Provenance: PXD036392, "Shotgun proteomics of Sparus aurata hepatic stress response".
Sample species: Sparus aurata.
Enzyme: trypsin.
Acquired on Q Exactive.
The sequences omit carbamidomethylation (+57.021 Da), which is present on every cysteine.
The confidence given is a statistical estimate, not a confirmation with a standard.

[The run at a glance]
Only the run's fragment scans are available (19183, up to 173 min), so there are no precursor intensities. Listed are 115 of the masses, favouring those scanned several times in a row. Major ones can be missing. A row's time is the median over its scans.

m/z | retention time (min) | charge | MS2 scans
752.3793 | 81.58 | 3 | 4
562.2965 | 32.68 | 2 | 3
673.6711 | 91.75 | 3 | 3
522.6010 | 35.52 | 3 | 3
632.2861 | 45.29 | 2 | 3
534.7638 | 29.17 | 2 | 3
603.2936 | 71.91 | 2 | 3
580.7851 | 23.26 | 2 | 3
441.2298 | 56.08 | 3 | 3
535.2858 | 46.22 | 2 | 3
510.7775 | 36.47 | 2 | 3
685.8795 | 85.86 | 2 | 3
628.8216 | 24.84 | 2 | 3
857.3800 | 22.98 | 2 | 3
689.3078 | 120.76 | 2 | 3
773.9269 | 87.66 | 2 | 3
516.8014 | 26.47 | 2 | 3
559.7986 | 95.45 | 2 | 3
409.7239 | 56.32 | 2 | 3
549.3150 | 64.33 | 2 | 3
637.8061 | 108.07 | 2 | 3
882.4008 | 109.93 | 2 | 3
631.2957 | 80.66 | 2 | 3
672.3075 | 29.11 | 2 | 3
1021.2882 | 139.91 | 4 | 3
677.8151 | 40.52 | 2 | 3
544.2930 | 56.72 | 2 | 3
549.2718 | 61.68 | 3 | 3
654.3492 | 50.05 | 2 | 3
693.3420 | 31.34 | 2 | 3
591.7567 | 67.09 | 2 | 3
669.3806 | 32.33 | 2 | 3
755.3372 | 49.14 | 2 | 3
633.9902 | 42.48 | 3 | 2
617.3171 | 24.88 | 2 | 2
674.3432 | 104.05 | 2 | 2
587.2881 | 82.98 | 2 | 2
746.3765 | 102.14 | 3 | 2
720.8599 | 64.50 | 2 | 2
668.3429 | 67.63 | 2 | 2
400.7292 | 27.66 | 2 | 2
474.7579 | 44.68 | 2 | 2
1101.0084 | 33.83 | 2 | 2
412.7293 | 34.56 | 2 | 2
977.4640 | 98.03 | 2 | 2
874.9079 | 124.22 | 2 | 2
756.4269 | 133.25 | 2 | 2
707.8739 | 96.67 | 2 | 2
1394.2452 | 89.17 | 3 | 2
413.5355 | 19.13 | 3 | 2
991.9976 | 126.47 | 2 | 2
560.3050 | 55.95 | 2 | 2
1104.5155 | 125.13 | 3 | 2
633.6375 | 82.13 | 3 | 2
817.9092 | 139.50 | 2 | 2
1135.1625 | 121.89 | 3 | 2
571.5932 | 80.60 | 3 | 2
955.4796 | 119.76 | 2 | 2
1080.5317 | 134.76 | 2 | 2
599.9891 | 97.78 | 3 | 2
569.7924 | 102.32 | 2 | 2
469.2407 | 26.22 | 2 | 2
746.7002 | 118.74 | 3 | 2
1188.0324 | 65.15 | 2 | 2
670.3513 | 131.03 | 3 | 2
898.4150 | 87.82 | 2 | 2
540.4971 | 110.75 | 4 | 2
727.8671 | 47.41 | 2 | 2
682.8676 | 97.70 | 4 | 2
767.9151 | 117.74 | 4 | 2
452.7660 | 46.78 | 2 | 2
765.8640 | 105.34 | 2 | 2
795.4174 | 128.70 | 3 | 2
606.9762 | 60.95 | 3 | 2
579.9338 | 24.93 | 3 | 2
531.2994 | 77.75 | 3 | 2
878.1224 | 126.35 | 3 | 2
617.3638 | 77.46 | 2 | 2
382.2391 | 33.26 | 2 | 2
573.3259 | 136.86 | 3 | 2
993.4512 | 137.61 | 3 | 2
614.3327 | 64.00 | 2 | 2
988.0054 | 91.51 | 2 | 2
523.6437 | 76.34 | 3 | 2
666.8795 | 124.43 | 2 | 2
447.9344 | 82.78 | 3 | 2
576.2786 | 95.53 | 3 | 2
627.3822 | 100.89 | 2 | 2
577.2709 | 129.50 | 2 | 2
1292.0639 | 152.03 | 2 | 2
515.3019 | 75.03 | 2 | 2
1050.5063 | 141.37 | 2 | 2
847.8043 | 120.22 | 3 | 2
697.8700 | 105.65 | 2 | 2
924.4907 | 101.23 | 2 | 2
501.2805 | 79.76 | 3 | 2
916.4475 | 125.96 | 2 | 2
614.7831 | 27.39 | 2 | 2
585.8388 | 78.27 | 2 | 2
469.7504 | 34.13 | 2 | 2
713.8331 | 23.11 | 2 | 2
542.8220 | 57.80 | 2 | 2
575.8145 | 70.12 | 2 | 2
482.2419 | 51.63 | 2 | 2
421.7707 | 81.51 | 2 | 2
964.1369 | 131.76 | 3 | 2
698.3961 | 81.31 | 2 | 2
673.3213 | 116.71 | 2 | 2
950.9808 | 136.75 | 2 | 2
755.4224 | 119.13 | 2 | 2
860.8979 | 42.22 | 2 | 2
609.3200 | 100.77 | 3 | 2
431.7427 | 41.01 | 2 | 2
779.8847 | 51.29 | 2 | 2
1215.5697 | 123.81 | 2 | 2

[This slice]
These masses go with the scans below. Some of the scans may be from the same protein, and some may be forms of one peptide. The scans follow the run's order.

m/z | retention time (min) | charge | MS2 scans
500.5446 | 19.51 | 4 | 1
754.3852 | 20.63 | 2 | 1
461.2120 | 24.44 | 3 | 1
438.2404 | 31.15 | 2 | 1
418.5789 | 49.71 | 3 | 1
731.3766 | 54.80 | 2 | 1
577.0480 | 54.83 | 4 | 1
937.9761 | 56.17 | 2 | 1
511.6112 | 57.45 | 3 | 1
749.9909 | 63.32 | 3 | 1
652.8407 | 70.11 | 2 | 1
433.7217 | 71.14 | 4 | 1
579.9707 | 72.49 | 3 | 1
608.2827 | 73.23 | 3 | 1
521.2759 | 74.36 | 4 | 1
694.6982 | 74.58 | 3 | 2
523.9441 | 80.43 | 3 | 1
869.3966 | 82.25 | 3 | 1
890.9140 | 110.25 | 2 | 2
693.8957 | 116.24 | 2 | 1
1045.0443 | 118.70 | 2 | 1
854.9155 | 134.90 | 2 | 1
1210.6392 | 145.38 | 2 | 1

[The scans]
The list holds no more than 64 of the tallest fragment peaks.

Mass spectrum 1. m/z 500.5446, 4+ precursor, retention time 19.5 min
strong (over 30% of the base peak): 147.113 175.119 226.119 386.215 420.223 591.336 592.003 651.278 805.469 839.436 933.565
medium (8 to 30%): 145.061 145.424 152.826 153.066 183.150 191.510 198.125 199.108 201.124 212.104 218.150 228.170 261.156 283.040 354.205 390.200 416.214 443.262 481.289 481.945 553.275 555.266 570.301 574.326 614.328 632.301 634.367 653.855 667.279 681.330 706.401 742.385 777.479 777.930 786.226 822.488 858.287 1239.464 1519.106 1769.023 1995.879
Peak annotations: 147.113 [y1]; 218.150 [y2]; 443.262 [y4]; 614.328 [y6]; 742.385 [y7]; 839.436 [y8]; 420.223 [y8++]; 591.336 [y16+++]; 228.170 [b2]; 933.565 [b8]; 201.124 [y2-NH3]; 481.289 [internal PQVR]; 706.401 [internal PQVRPQ]
Interpretation: VKPQVRPQVKPQGNPQAK
Estimated probability: 90%
Next best: none

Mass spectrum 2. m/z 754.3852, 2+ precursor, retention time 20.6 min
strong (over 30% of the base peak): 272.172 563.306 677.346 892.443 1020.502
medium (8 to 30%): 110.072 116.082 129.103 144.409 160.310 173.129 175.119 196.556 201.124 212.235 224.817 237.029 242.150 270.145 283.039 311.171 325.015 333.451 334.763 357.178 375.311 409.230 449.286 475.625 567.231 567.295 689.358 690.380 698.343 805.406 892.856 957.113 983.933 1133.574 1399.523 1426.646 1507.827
Peak annotations: 175.119 [y1]; 272.172 [y2]; 409.230 [y3]; 563.306 [y5]; 677.346 [y6]; 805.406 [y7]; 892.443 [y8]; 1020.502 [y9]; 1133.574 [y10]; 567.295 [y10++]; 201.124 [b2]; 270.145 [b3-H2O]; 357.178 [b4-H2O]; 173.129 [a2]; 242.150 [internal LQ]; 110.072 [imm(H)]
Interpretation: LSSSLQSQNPGHPR
Estimated probability: 99%
Next best: none

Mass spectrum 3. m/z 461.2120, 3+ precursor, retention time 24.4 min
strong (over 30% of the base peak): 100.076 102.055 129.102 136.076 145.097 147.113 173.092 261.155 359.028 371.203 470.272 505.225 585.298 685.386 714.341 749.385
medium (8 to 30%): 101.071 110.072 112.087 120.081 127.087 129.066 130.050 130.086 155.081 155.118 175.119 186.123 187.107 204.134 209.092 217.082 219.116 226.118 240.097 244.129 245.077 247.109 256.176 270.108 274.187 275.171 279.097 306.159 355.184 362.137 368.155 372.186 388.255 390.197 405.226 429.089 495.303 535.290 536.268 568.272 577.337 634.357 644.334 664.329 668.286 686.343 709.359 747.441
Peak annotations: 147.113 [y1]; 261.155 [y2]; 390.197 [y3]; 505.225 [y4]; 668.286 [y5]; 256.176 [b2]; 371.203 [b3]; 470.272 [b4]; 585.298 [b5]; 714.341 [b6]; 129.102 [y1-H2O]; 130.086 [y1-NH3]; 244.129 [y2-NH3]; 372.186 [y3-H2O]; 120.081 [b2-NH3++]; 568.272 [b5-NH3]; 686.343 [a6]; 102.055 [imm(E)]; 112.087 [imm(R-NH3)]; 136.076 [imm(Y)]
Interpretation: RVDVDEYDENK
Estimated probability: 99%
Next best: none

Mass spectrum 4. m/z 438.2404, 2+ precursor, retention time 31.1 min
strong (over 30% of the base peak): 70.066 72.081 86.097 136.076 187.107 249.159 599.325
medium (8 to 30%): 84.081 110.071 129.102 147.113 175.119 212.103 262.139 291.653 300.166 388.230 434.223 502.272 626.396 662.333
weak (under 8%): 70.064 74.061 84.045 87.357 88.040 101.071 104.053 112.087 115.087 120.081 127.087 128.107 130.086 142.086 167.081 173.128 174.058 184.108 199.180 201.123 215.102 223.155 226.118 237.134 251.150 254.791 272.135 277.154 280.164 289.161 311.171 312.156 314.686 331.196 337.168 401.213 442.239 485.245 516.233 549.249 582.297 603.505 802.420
Peak annotations: 175.119 [y1]; 289.161 [y2]; 388.230 [y3]; 502.272 [y4]; 599.325 [y5]; 300.166 [y5++]; 277.154 [b2]; 272.135 [y2-NH3]; 485.245 [y4-NH3]; 582.297 [y5-NH3]; 291.653 [y5-NH3++]; 249.159 [a2]; 184.108 [internal PN-CO]; 212.103 [internal PN]; 311.171 [internal PNV]; 70.066 [imm(P)]; 72.081 [imm(V)]; 86.097 [imm(L/I)]; 112.087 [imm(R-NH3)]; 136.076 [imm(Y)]
Interpretation: YLPNVNR
Estimated probability: 99%
Next best: none

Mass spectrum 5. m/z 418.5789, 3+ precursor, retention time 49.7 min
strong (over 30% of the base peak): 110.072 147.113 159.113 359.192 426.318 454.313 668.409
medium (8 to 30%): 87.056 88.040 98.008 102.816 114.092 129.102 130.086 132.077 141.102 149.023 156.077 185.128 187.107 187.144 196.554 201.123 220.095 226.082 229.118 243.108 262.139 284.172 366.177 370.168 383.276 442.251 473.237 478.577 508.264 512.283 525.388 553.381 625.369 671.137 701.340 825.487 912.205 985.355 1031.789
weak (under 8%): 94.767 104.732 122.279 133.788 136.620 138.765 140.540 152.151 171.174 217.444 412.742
Peak annotations: 147.113 [y1]; 262.139 [y2]; 359.192 [y3]; 473.237 [y4]; 701.340 [y6]; 383.276 [b3]; 454.313 [b4]; 553.381 [b5]; 668.409 [b6]; 129.102 [y1-H2O]; 130.086 [y1-NH3]; 426.318 [a4]; 525.388 [a5]; 87.056 [imm(N)]; 88.040 [imm(D)]
Interpretation: RIIAVDINPDK
Estimated probability: 99%
Next best: none

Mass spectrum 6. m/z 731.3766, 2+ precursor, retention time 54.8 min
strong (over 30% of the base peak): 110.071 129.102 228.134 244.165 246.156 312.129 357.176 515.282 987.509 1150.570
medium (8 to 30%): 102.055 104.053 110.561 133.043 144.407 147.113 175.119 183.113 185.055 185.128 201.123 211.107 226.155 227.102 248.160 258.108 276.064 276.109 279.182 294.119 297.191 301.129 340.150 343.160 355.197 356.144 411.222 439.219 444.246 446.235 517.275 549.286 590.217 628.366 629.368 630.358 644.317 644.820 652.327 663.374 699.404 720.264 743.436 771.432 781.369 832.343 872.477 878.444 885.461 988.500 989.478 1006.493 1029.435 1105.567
Peak annotations: 147.113 [y1]; 248.160 [y2]; 549.286 [y5]; 878.444 [y8]; 1006.493 [y9]; 1105.567 [y10]; 228.134 [b2]; 357.176 [b3]; 129.102 [y1-H2O]; 444.246 [y4-H2O]; 988.500 [y9-H2O]; 989.478 [y9-NH3]; 211.107 [b2-NH3]; 340.150 [b3-NH3]; 439.219 [b4-NH3]; 343.160 [internal NEV]; 102.055 [imm(E)]
Interpretation: LNEVQTDISVDTK
Estimated probability: 99%
Next best: none
Probable co-eluting peptide: SSHYDELLAAEAR (2+, m/z 731.35): 175.119 [y1]; 246.156 [y2]; 312.129 [b3]; 446.235 [y4]; 517.275 [y5]; 590.217 [b5]; 630.358 [y6]; 743.436 [y7]; 832.343 [b7]; 872.477 [y8]; 987.509 [y9]; 1150.570 [y10]

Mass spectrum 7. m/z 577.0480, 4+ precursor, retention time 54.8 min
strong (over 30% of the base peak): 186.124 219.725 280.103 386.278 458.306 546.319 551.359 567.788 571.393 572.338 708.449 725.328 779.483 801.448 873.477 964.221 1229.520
Peak annotations: 458.306 [y4]; 571.393 [y5]; 708.449 [y6]; 779.483 [y7]; 546.319 [y11++]; 725.328 [b6-NH3]
Interpretation: QAIEHYQSEQPGSAAHLALVR
Estimated probability: 90%
Next best: none

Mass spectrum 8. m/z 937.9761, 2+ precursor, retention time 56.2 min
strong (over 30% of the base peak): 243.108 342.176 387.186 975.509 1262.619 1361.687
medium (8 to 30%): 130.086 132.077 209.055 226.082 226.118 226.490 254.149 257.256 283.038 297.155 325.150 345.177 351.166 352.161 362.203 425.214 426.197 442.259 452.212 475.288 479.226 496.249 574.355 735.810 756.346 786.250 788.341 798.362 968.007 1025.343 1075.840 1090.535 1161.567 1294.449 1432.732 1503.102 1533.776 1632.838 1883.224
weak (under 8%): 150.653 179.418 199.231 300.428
Peak annotations: 362.203 [y3]; 475.288 [y4]; 574.355 [y5]; 975.509 [y9]; 1090.535 [y10]; 1161.567 [y11]; 1262.619 [y12]; 1361.687 [y13]; 1432.732 [y14]; 1533.776 [y15]; 1632.838 [y16]; 243.108 [b2]; 342.176 [b3]; 130.086 [y1-NH3]; 345.177 [y3-NH3]; 226.082 [b2-NH3]; 325.150 [b3-NH3]; 425.214 [b4-H2O]; 426.197 [b4-NH3]; 496.249 [b5-H2O]; 387.186 [internal VTAD]
Interpretation: NQVTAVTADGSEQVINTK
Estimated probability: 99%
Next best: none

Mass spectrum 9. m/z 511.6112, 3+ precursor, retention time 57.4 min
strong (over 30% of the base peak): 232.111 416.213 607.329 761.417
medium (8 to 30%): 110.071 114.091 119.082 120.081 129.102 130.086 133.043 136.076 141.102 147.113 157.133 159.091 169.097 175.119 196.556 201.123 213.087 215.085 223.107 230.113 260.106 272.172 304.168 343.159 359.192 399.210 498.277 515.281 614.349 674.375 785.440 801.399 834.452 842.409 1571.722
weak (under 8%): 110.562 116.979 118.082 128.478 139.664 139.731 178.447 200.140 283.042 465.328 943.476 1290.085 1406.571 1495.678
Peak annotations: 175.119 [y1]; 272.172 [y2]; 607.329 [y5]; 304.168 [y5++]; 834.452 [y7]; 230.113 [b2]; 213.087 [b2-NH3]; 343.159 [internal DIN]; 110.071 [imm(H)]
Interpretation: TQQIDINIPTHPR
Estimated probability: 90%
Next best: none

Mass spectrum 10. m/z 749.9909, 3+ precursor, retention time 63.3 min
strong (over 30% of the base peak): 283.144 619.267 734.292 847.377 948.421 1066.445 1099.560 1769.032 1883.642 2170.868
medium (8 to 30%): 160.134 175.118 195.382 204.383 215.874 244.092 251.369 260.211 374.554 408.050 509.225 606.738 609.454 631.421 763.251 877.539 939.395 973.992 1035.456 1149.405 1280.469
Peak annotations: 619.267 [y5]; 734.292 [y6]; 847.377 [y7]; 948.421 [y8]; 1035.456 [y9]; 1066.445 [b9]; 509.225 [y9-H2O++]; 283.144 [a2]
Interpretation: FYTSHNGMQFSTIDQDNDK
Estimated probability: 90%
Next best: none

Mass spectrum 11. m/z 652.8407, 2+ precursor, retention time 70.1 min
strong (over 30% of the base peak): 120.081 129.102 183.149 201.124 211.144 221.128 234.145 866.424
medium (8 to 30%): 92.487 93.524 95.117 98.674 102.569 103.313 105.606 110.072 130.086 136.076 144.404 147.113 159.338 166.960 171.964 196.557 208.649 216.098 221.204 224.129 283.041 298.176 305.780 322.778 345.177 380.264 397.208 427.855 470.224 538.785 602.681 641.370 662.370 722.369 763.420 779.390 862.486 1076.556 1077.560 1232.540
Peak annotations: 147.113 [y1]; 234.145 [y2]; 397.208 [y3]; 722.369 [y6]; 779.390 [y7]; 866.424 [y8]; 1076.556 [y10]; 538.785 [y10++]; 129.102 [y1-H2O]; 130.086 [y1-NH3]; 201.124 [a2]; 298.176 [a3]; 136.076 [imm(Y)]; 1077.560 [y10 iso1]
Interpretation: VEPISGPLDYSK
Estimated probability: 99%
Next best: none

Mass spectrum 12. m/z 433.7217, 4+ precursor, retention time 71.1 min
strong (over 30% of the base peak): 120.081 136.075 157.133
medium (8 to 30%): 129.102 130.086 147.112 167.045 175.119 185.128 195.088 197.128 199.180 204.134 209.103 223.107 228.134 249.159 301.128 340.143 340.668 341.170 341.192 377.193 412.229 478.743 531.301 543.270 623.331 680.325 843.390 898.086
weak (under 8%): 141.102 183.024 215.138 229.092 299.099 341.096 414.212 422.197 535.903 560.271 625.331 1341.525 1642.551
Peak annotations: 147.112 [y1]; 204.134 [y2]; 341.192 [y3]; 412.229 [y4]; 543.270 [y5]; 680.325 [y6]; 340.668 [y6++]; 843.390 [y7]; 422.197 [y7++]; 478.743 [y8++]; 560.271 [y9++]; 185.128 [b2]; 129.102 [y1-H2O]; 130.086 [y1-NH3]; 157.133 [a2]; 195.088 [internal HG]; 209.103 [internal AH]; 228.134 [internal LN]; 229.092 [internal NN]; 301.128 [internal YH]; 340.143 [internal HMA]; 414.212 [internal LYH]; 136.075 [imm(Y)]
Interpretation: ALLNNSYLYHMAHGK
Estimated probability: 99%
Next best: none

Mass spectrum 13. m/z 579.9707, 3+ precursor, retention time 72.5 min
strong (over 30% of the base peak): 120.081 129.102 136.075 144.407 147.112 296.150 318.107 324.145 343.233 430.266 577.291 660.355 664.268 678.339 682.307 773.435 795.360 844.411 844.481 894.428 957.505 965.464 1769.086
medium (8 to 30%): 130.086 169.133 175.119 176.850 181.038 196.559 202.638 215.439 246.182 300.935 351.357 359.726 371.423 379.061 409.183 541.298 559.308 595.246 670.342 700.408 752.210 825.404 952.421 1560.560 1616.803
Peak annotations: 147.112 [y1]; 246.182 [y2]; 343.233 [y3]; 430.266 [y4]; 559.308 [y5]; 660.355 [y6]; 773.435 [y7]; 844.481 [y8]; 409.183 [b4]; 595.246 [b6]; 795.360 [b8]; 894.428 [b9]; 965.464 [b10]; 129.102 [y1-H2O]; 130.086 [y1-NH3]; 541.298 [y5-H2O]; 664.268 [b7-H2O]
Interpretation: VDGHGESLVALTESPVK
Estimated probability: 99%
Next best: none

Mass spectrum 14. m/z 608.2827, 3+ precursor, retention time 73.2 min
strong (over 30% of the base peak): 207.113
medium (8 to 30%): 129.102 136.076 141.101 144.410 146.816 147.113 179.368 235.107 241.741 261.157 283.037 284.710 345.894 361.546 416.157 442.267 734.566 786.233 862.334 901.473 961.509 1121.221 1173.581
Peak annotations: 147.113 [y1]; 261.157 [y2]; 961.509 [y8]; 1173.581 [y10]; 235.107 [b2]; 862.334 [b7]; 129.102 [y1-H2O]; 207.113 [a2]; 416.157 [internal DYH]; 136.076 [imm(Y)]
Interpretation: SFDYHPDPTFNQLNK
Estimated probability: 90%
Next best: none

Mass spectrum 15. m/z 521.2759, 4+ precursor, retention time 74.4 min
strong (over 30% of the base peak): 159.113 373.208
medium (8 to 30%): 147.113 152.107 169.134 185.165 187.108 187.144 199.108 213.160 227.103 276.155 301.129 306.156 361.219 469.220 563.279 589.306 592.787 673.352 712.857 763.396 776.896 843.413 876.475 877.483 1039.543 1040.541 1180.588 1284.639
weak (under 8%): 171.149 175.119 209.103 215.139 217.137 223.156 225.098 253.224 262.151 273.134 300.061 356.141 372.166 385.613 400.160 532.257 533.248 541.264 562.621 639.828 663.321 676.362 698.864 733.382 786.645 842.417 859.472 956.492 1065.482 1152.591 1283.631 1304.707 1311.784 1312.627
Peak annotations: 147.113 [y1]; 276.155 [y2]; 373.208 [y3]; 733.382 [y6]; 776.896 [y14++]; 842.417 [y15++]; 187.108 [b2]; 159.113 [a2]; 356.141 [internal MSH]; 469.220 [internal LMSH]
Interpretation: SVVLMSHLGRPDGNFVPEK
Estimated probability: 90%
Next best: none

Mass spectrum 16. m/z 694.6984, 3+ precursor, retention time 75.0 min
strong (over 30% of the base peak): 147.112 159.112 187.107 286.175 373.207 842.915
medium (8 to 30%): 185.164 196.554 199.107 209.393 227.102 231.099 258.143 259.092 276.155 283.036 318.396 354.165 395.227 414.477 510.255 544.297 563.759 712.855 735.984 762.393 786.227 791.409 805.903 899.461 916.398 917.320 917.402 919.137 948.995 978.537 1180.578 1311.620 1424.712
The same neutral mass as scan 15, at another charge. Recurring here: scan 15's b2, y1, y2 and y3.
Peak annotations: 147.112 [y1]; 276.155 [y2]; 373.207 [y3]; 187.107 [b2]; 286.175 [b3]; 805.903 [b15++]; 258.143 [y2-H2O]; 159.112 [a2]; 199.107 [internal PE-CO]; 227.102 [internal PE]
Interpretation: SVVLMSHLGRPDGNFVPEK
Estimated probability: 90%
Next best: none

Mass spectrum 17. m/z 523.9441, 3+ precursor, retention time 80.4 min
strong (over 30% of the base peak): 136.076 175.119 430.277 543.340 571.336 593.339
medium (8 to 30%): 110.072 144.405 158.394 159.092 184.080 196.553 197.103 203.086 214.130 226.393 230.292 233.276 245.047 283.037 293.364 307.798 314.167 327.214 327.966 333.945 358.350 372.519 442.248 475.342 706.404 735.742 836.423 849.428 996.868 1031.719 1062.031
Peak annotations: 175.119 [y1]; 430.277 [y4]; 593.339 [y5]; 836.423 [y7]; 214.130 [b2]; 327.214 [b3]; 571.336 [b5]; 849.428 [b7]; 197.103 [b2-NH3]; 543.340 [a5]; 136.076 [imm(Y)]
Interpretation: GRIPFYDQYGVVR
Estimated probability: 99%
Next best: none

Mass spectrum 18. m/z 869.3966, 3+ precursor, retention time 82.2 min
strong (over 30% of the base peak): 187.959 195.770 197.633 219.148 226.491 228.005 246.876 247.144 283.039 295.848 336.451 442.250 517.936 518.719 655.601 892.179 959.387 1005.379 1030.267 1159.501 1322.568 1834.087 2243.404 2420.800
Peak annotations: 959.387 [y8]; 1159.501 [y10]; 1322.568 [y11]; 247.144 [b2]; 219.148 [a2]
Interpretation: VFTTATVSGGYAEYTVADDDCVHK
Estimated probability: 60%
Next best: none

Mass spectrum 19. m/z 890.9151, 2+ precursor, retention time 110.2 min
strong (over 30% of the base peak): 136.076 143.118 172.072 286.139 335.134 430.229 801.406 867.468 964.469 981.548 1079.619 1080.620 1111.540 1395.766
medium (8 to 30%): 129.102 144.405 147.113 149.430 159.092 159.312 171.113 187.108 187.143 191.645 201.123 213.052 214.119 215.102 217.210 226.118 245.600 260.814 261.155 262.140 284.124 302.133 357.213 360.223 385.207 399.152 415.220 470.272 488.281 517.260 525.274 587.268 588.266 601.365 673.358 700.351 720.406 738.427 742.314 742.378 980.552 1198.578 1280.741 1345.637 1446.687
Peak annotations: 147.113 [y1]; 262.140 [y2]; 430.229 [y4]; 517.260 [y5]; 801.406 [y9]; 964.469 [y10]; 1111.540 [y11]; 1198.578 [y12]; 1345.637 [y13]; 1446.687 [y14]; 172.072 [b2]; 335.134 [b3]; 129.102 [y1-H2O]; 284.124 [internal PAD]; 136.076 [imm(Y)]
Interpretation: NGYTFSFYGGGLSPADK
Estimated probability: 99%
Next best: none

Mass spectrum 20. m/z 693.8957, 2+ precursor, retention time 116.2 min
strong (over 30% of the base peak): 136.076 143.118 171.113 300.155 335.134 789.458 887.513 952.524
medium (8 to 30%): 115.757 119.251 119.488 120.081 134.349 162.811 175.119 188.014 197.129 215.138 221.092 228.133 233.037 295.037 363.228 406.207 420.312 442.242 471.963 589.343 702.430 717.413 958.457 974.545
Peak annotations: 717.413 [y6]; 887.513 [y8]; 974.545 [y9]; 171.113 [b2]; 300.155 [b3]; 143.118 [a2]
Interpretation: GIEISGLTLNLEK
Estimated probability: 90%
Next best: none

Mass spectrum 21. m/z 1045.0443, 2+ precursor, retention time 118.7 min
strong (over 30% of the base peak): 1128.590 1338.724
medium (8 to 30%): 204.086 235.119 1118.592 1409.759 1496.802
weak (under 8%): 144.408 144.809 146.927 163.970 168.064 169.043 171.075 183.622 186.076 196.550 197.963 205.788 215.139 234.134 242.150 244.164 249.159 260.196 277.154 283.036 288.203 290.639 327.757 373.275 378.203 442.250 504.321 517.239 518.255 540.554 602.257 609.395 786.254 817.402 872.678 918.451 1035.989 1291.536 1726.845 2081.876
Peak annotations: 288.203 [y2]; 817.402 [y7]; 918.451 [y8]; 1128.590 [y10]; 1338.724 [y12]; 1409.759 [y13]; 1496.802 [y14]; 277.154 [b2]; 378.203 [b3]; 249.159 [a2]; 215.139 [internal LT]
Interpretation: YLTSQSAPLPLTAAEEELR
Estimated probability: 99%
Next best: none

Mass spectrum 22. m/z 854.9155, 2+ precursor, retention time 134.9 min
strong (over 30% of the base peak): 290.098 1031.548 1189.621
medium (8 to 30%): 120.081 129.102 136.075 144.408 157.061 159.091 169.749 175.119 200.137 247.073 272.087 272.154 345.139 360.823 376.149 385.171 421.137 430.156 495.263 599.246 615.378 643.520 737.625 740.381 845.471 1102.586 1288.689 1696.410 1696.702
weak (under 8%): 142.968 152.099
Peak annotations: 175.119 [y1]; 615.378 [y5]; 845.471 [y7]; 1031.548 [y8]; 1102.586 [y9]; 1189.621 [y10]; 1288.689 [y11]; 290.098 [b3]; 421.137 [b4]; 157.061 [b2-H2O]; 272.087 [b3-H2O]; 247.073 [internal DM]; 159.091 [imm(W)]
Interpretation: SSDMVSAWTEELVVR
Estimated probability: 99%
Next best: none

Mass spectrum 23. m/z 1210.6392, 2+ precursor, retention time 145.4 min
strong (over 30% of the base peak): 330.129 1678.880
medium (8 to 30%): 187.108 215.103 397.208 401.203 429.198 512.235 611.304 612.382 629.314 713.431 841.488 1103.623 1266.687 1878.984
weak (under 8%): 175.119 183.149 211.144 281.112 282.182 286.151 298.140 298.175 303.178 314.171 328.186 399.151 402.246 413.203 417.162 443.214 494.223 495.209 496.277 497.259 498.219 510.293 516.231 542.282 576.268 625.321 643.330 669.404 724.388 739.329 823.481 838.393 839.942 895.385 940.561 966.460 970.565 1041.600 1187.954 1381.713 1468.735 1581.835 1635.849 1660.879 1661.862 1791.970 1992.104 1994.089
Peak annotations: 175.119 [y1]; 303.178 [y2]; 402.246 [y3]; 612.382 [y5]; 713.431 [y6]; 841.488 [y7]; 940.561 [y8]; 1103.623 [y9]; 1266.687 [y10]; 1381.713 [y11]; 1468.735 [y12]; 1581.835 [y13]; 1678.880 [y14]; 839.942 [y14++]; 1791.970 [y15]; 1878.984 [y16]; 215.103 [b2]; 330.129 [b3]; 429.198 [b4]; 542.282 [b5]; 629.314 [b6]; 286.151 [y2-NH3]; 823.481 [y7-H2O]; 1660.879 [y14-H2O]; 1661.862 [y14-NH3]; 611.304 [b6-H2O]; 724.388 [b7-H2O]; 187.108 [a2]; 401.203 [a4]; 183.149 [internal LP-CO]; 211.144 [internal LP]; 298.175 [internal SLP]; 314.171 [internal VDV]; 328.186 [internal DVL]; 413.203 [internal PLSD]; 576.268 [internal PLSDY]; 739.329 [internal PLSDYY]
Interpretation: DVDVLSLPLSDYYVQTPIVQR
Estimated probability: 99%
Next best: none

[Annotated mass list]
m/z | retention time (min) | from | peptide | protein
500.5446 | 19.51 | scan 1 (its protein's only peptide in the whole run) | VKPQVRPQVKPQGNPQAK | wbp4 (rests on one peptide)
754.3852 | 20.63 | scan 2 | LSSSLQSQNPGHPR | SRP72
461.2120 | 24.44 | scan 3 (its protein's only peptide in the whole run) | RVDVDEYDENK | ARPC5 (rests on one peptide)
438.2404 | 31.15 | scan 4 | YLPNVNR | FGG
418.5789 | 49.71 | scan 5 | RIIAVDINPDK | Alcohol dehydrogenase 1-like (A0A671WYC0)
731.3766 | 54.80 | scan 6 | LNEVQTDISVDTK | TWF1
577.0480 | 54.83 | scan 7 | QAIEHYQSEQPGSAAHLALVR | SRP72
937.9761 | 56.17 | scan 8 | NQVTAVTADGSEQVINTK | DLD
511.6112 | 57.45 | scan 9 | TQQIDINIPTHPR | PLXNB2
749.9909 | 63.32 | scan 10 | FYTSHNGMQFSTIDQDNDK | FGG
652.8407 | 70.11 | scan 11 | VEPISGPLDYSK | D-serine dehydratase (A0A671YLA9)
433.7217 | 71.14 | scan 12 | ALLNNSYLYHMAHGK | DLD
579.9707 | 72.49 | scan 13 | VDGHGESLVALTESPVK | H6PD
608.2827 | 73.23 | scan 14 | SFDYHPDPTFNQLNK | PLXNB2
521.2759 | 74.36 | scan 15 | SVVLMSHLGRPDGNFVPEK | PGK2
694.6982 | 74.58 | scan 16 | SVVLMSHLGRPDGNFVPEK | PGK2
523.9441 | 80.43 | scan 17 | GRIPFYDQYGVVR | H6PD
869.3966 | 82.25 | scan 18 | VFTTATVSGGYAEYTVADDDCVHK (uncertain) | CRYZ, if the peptide is right
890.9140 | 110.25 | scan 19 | NGYTFSFYGGGLSPADK | H6PD
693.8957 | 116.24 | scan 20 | GIEISGLTLNLEK | DLD
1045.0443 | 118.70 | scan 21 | YLTSQSAPLPLTAAEEELR | TWF1
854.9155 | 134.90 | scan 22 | SSDMVSAWTEELVVR | H6PD
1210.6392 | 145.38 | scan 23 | DVDVLSLPLSDYYVQTPIVQR | H6PD

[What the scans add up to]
- Scans 2 and 7: 2 peptides of Signal recognition particle subunit SRP72 (SRP72, A0A671UWD8). These scans cover residues 322-335 and 427-447 of its 668 residues.
- Scans 4 and 10: 2 peptides of Fibrinogen gamma chain (FGG, A0A671YIN0). These scans cover residues 56-62 and 325-343 of its 433 residues.
- Scans 6 and 21: 2 peptides of Twinfilin-1 (TWF1, A0A671YCK4). These scans cover residues 138-156 and 160-172 of its 350 residues.
- Scans 8, 12 and 20: 3 peptides of Dihydrolipoyl dehydrogenase (DLD, A0A671UEK6). These scans cover residues 89-103, 109-121 and 159-176 of its 508 residues.
- Scans 9 and 14: 2 peptides of Plexin b2a, tandem duplicate 1 (PLXNB2, A0A671Y1Q8). These scans cover residues 554-566 and 1118-1132 of its 1867 residues.
- Scans 13, 17, 19, 22 and 23: 5 peptides of Hexose-6-phosphate dehydrogenase/glucose 1-dehydrogenase (H6PD, A0A671WC99). These scans cover residues 61-77, 254-266, 436-456, 547-561 and 703-719 of its 786 residues.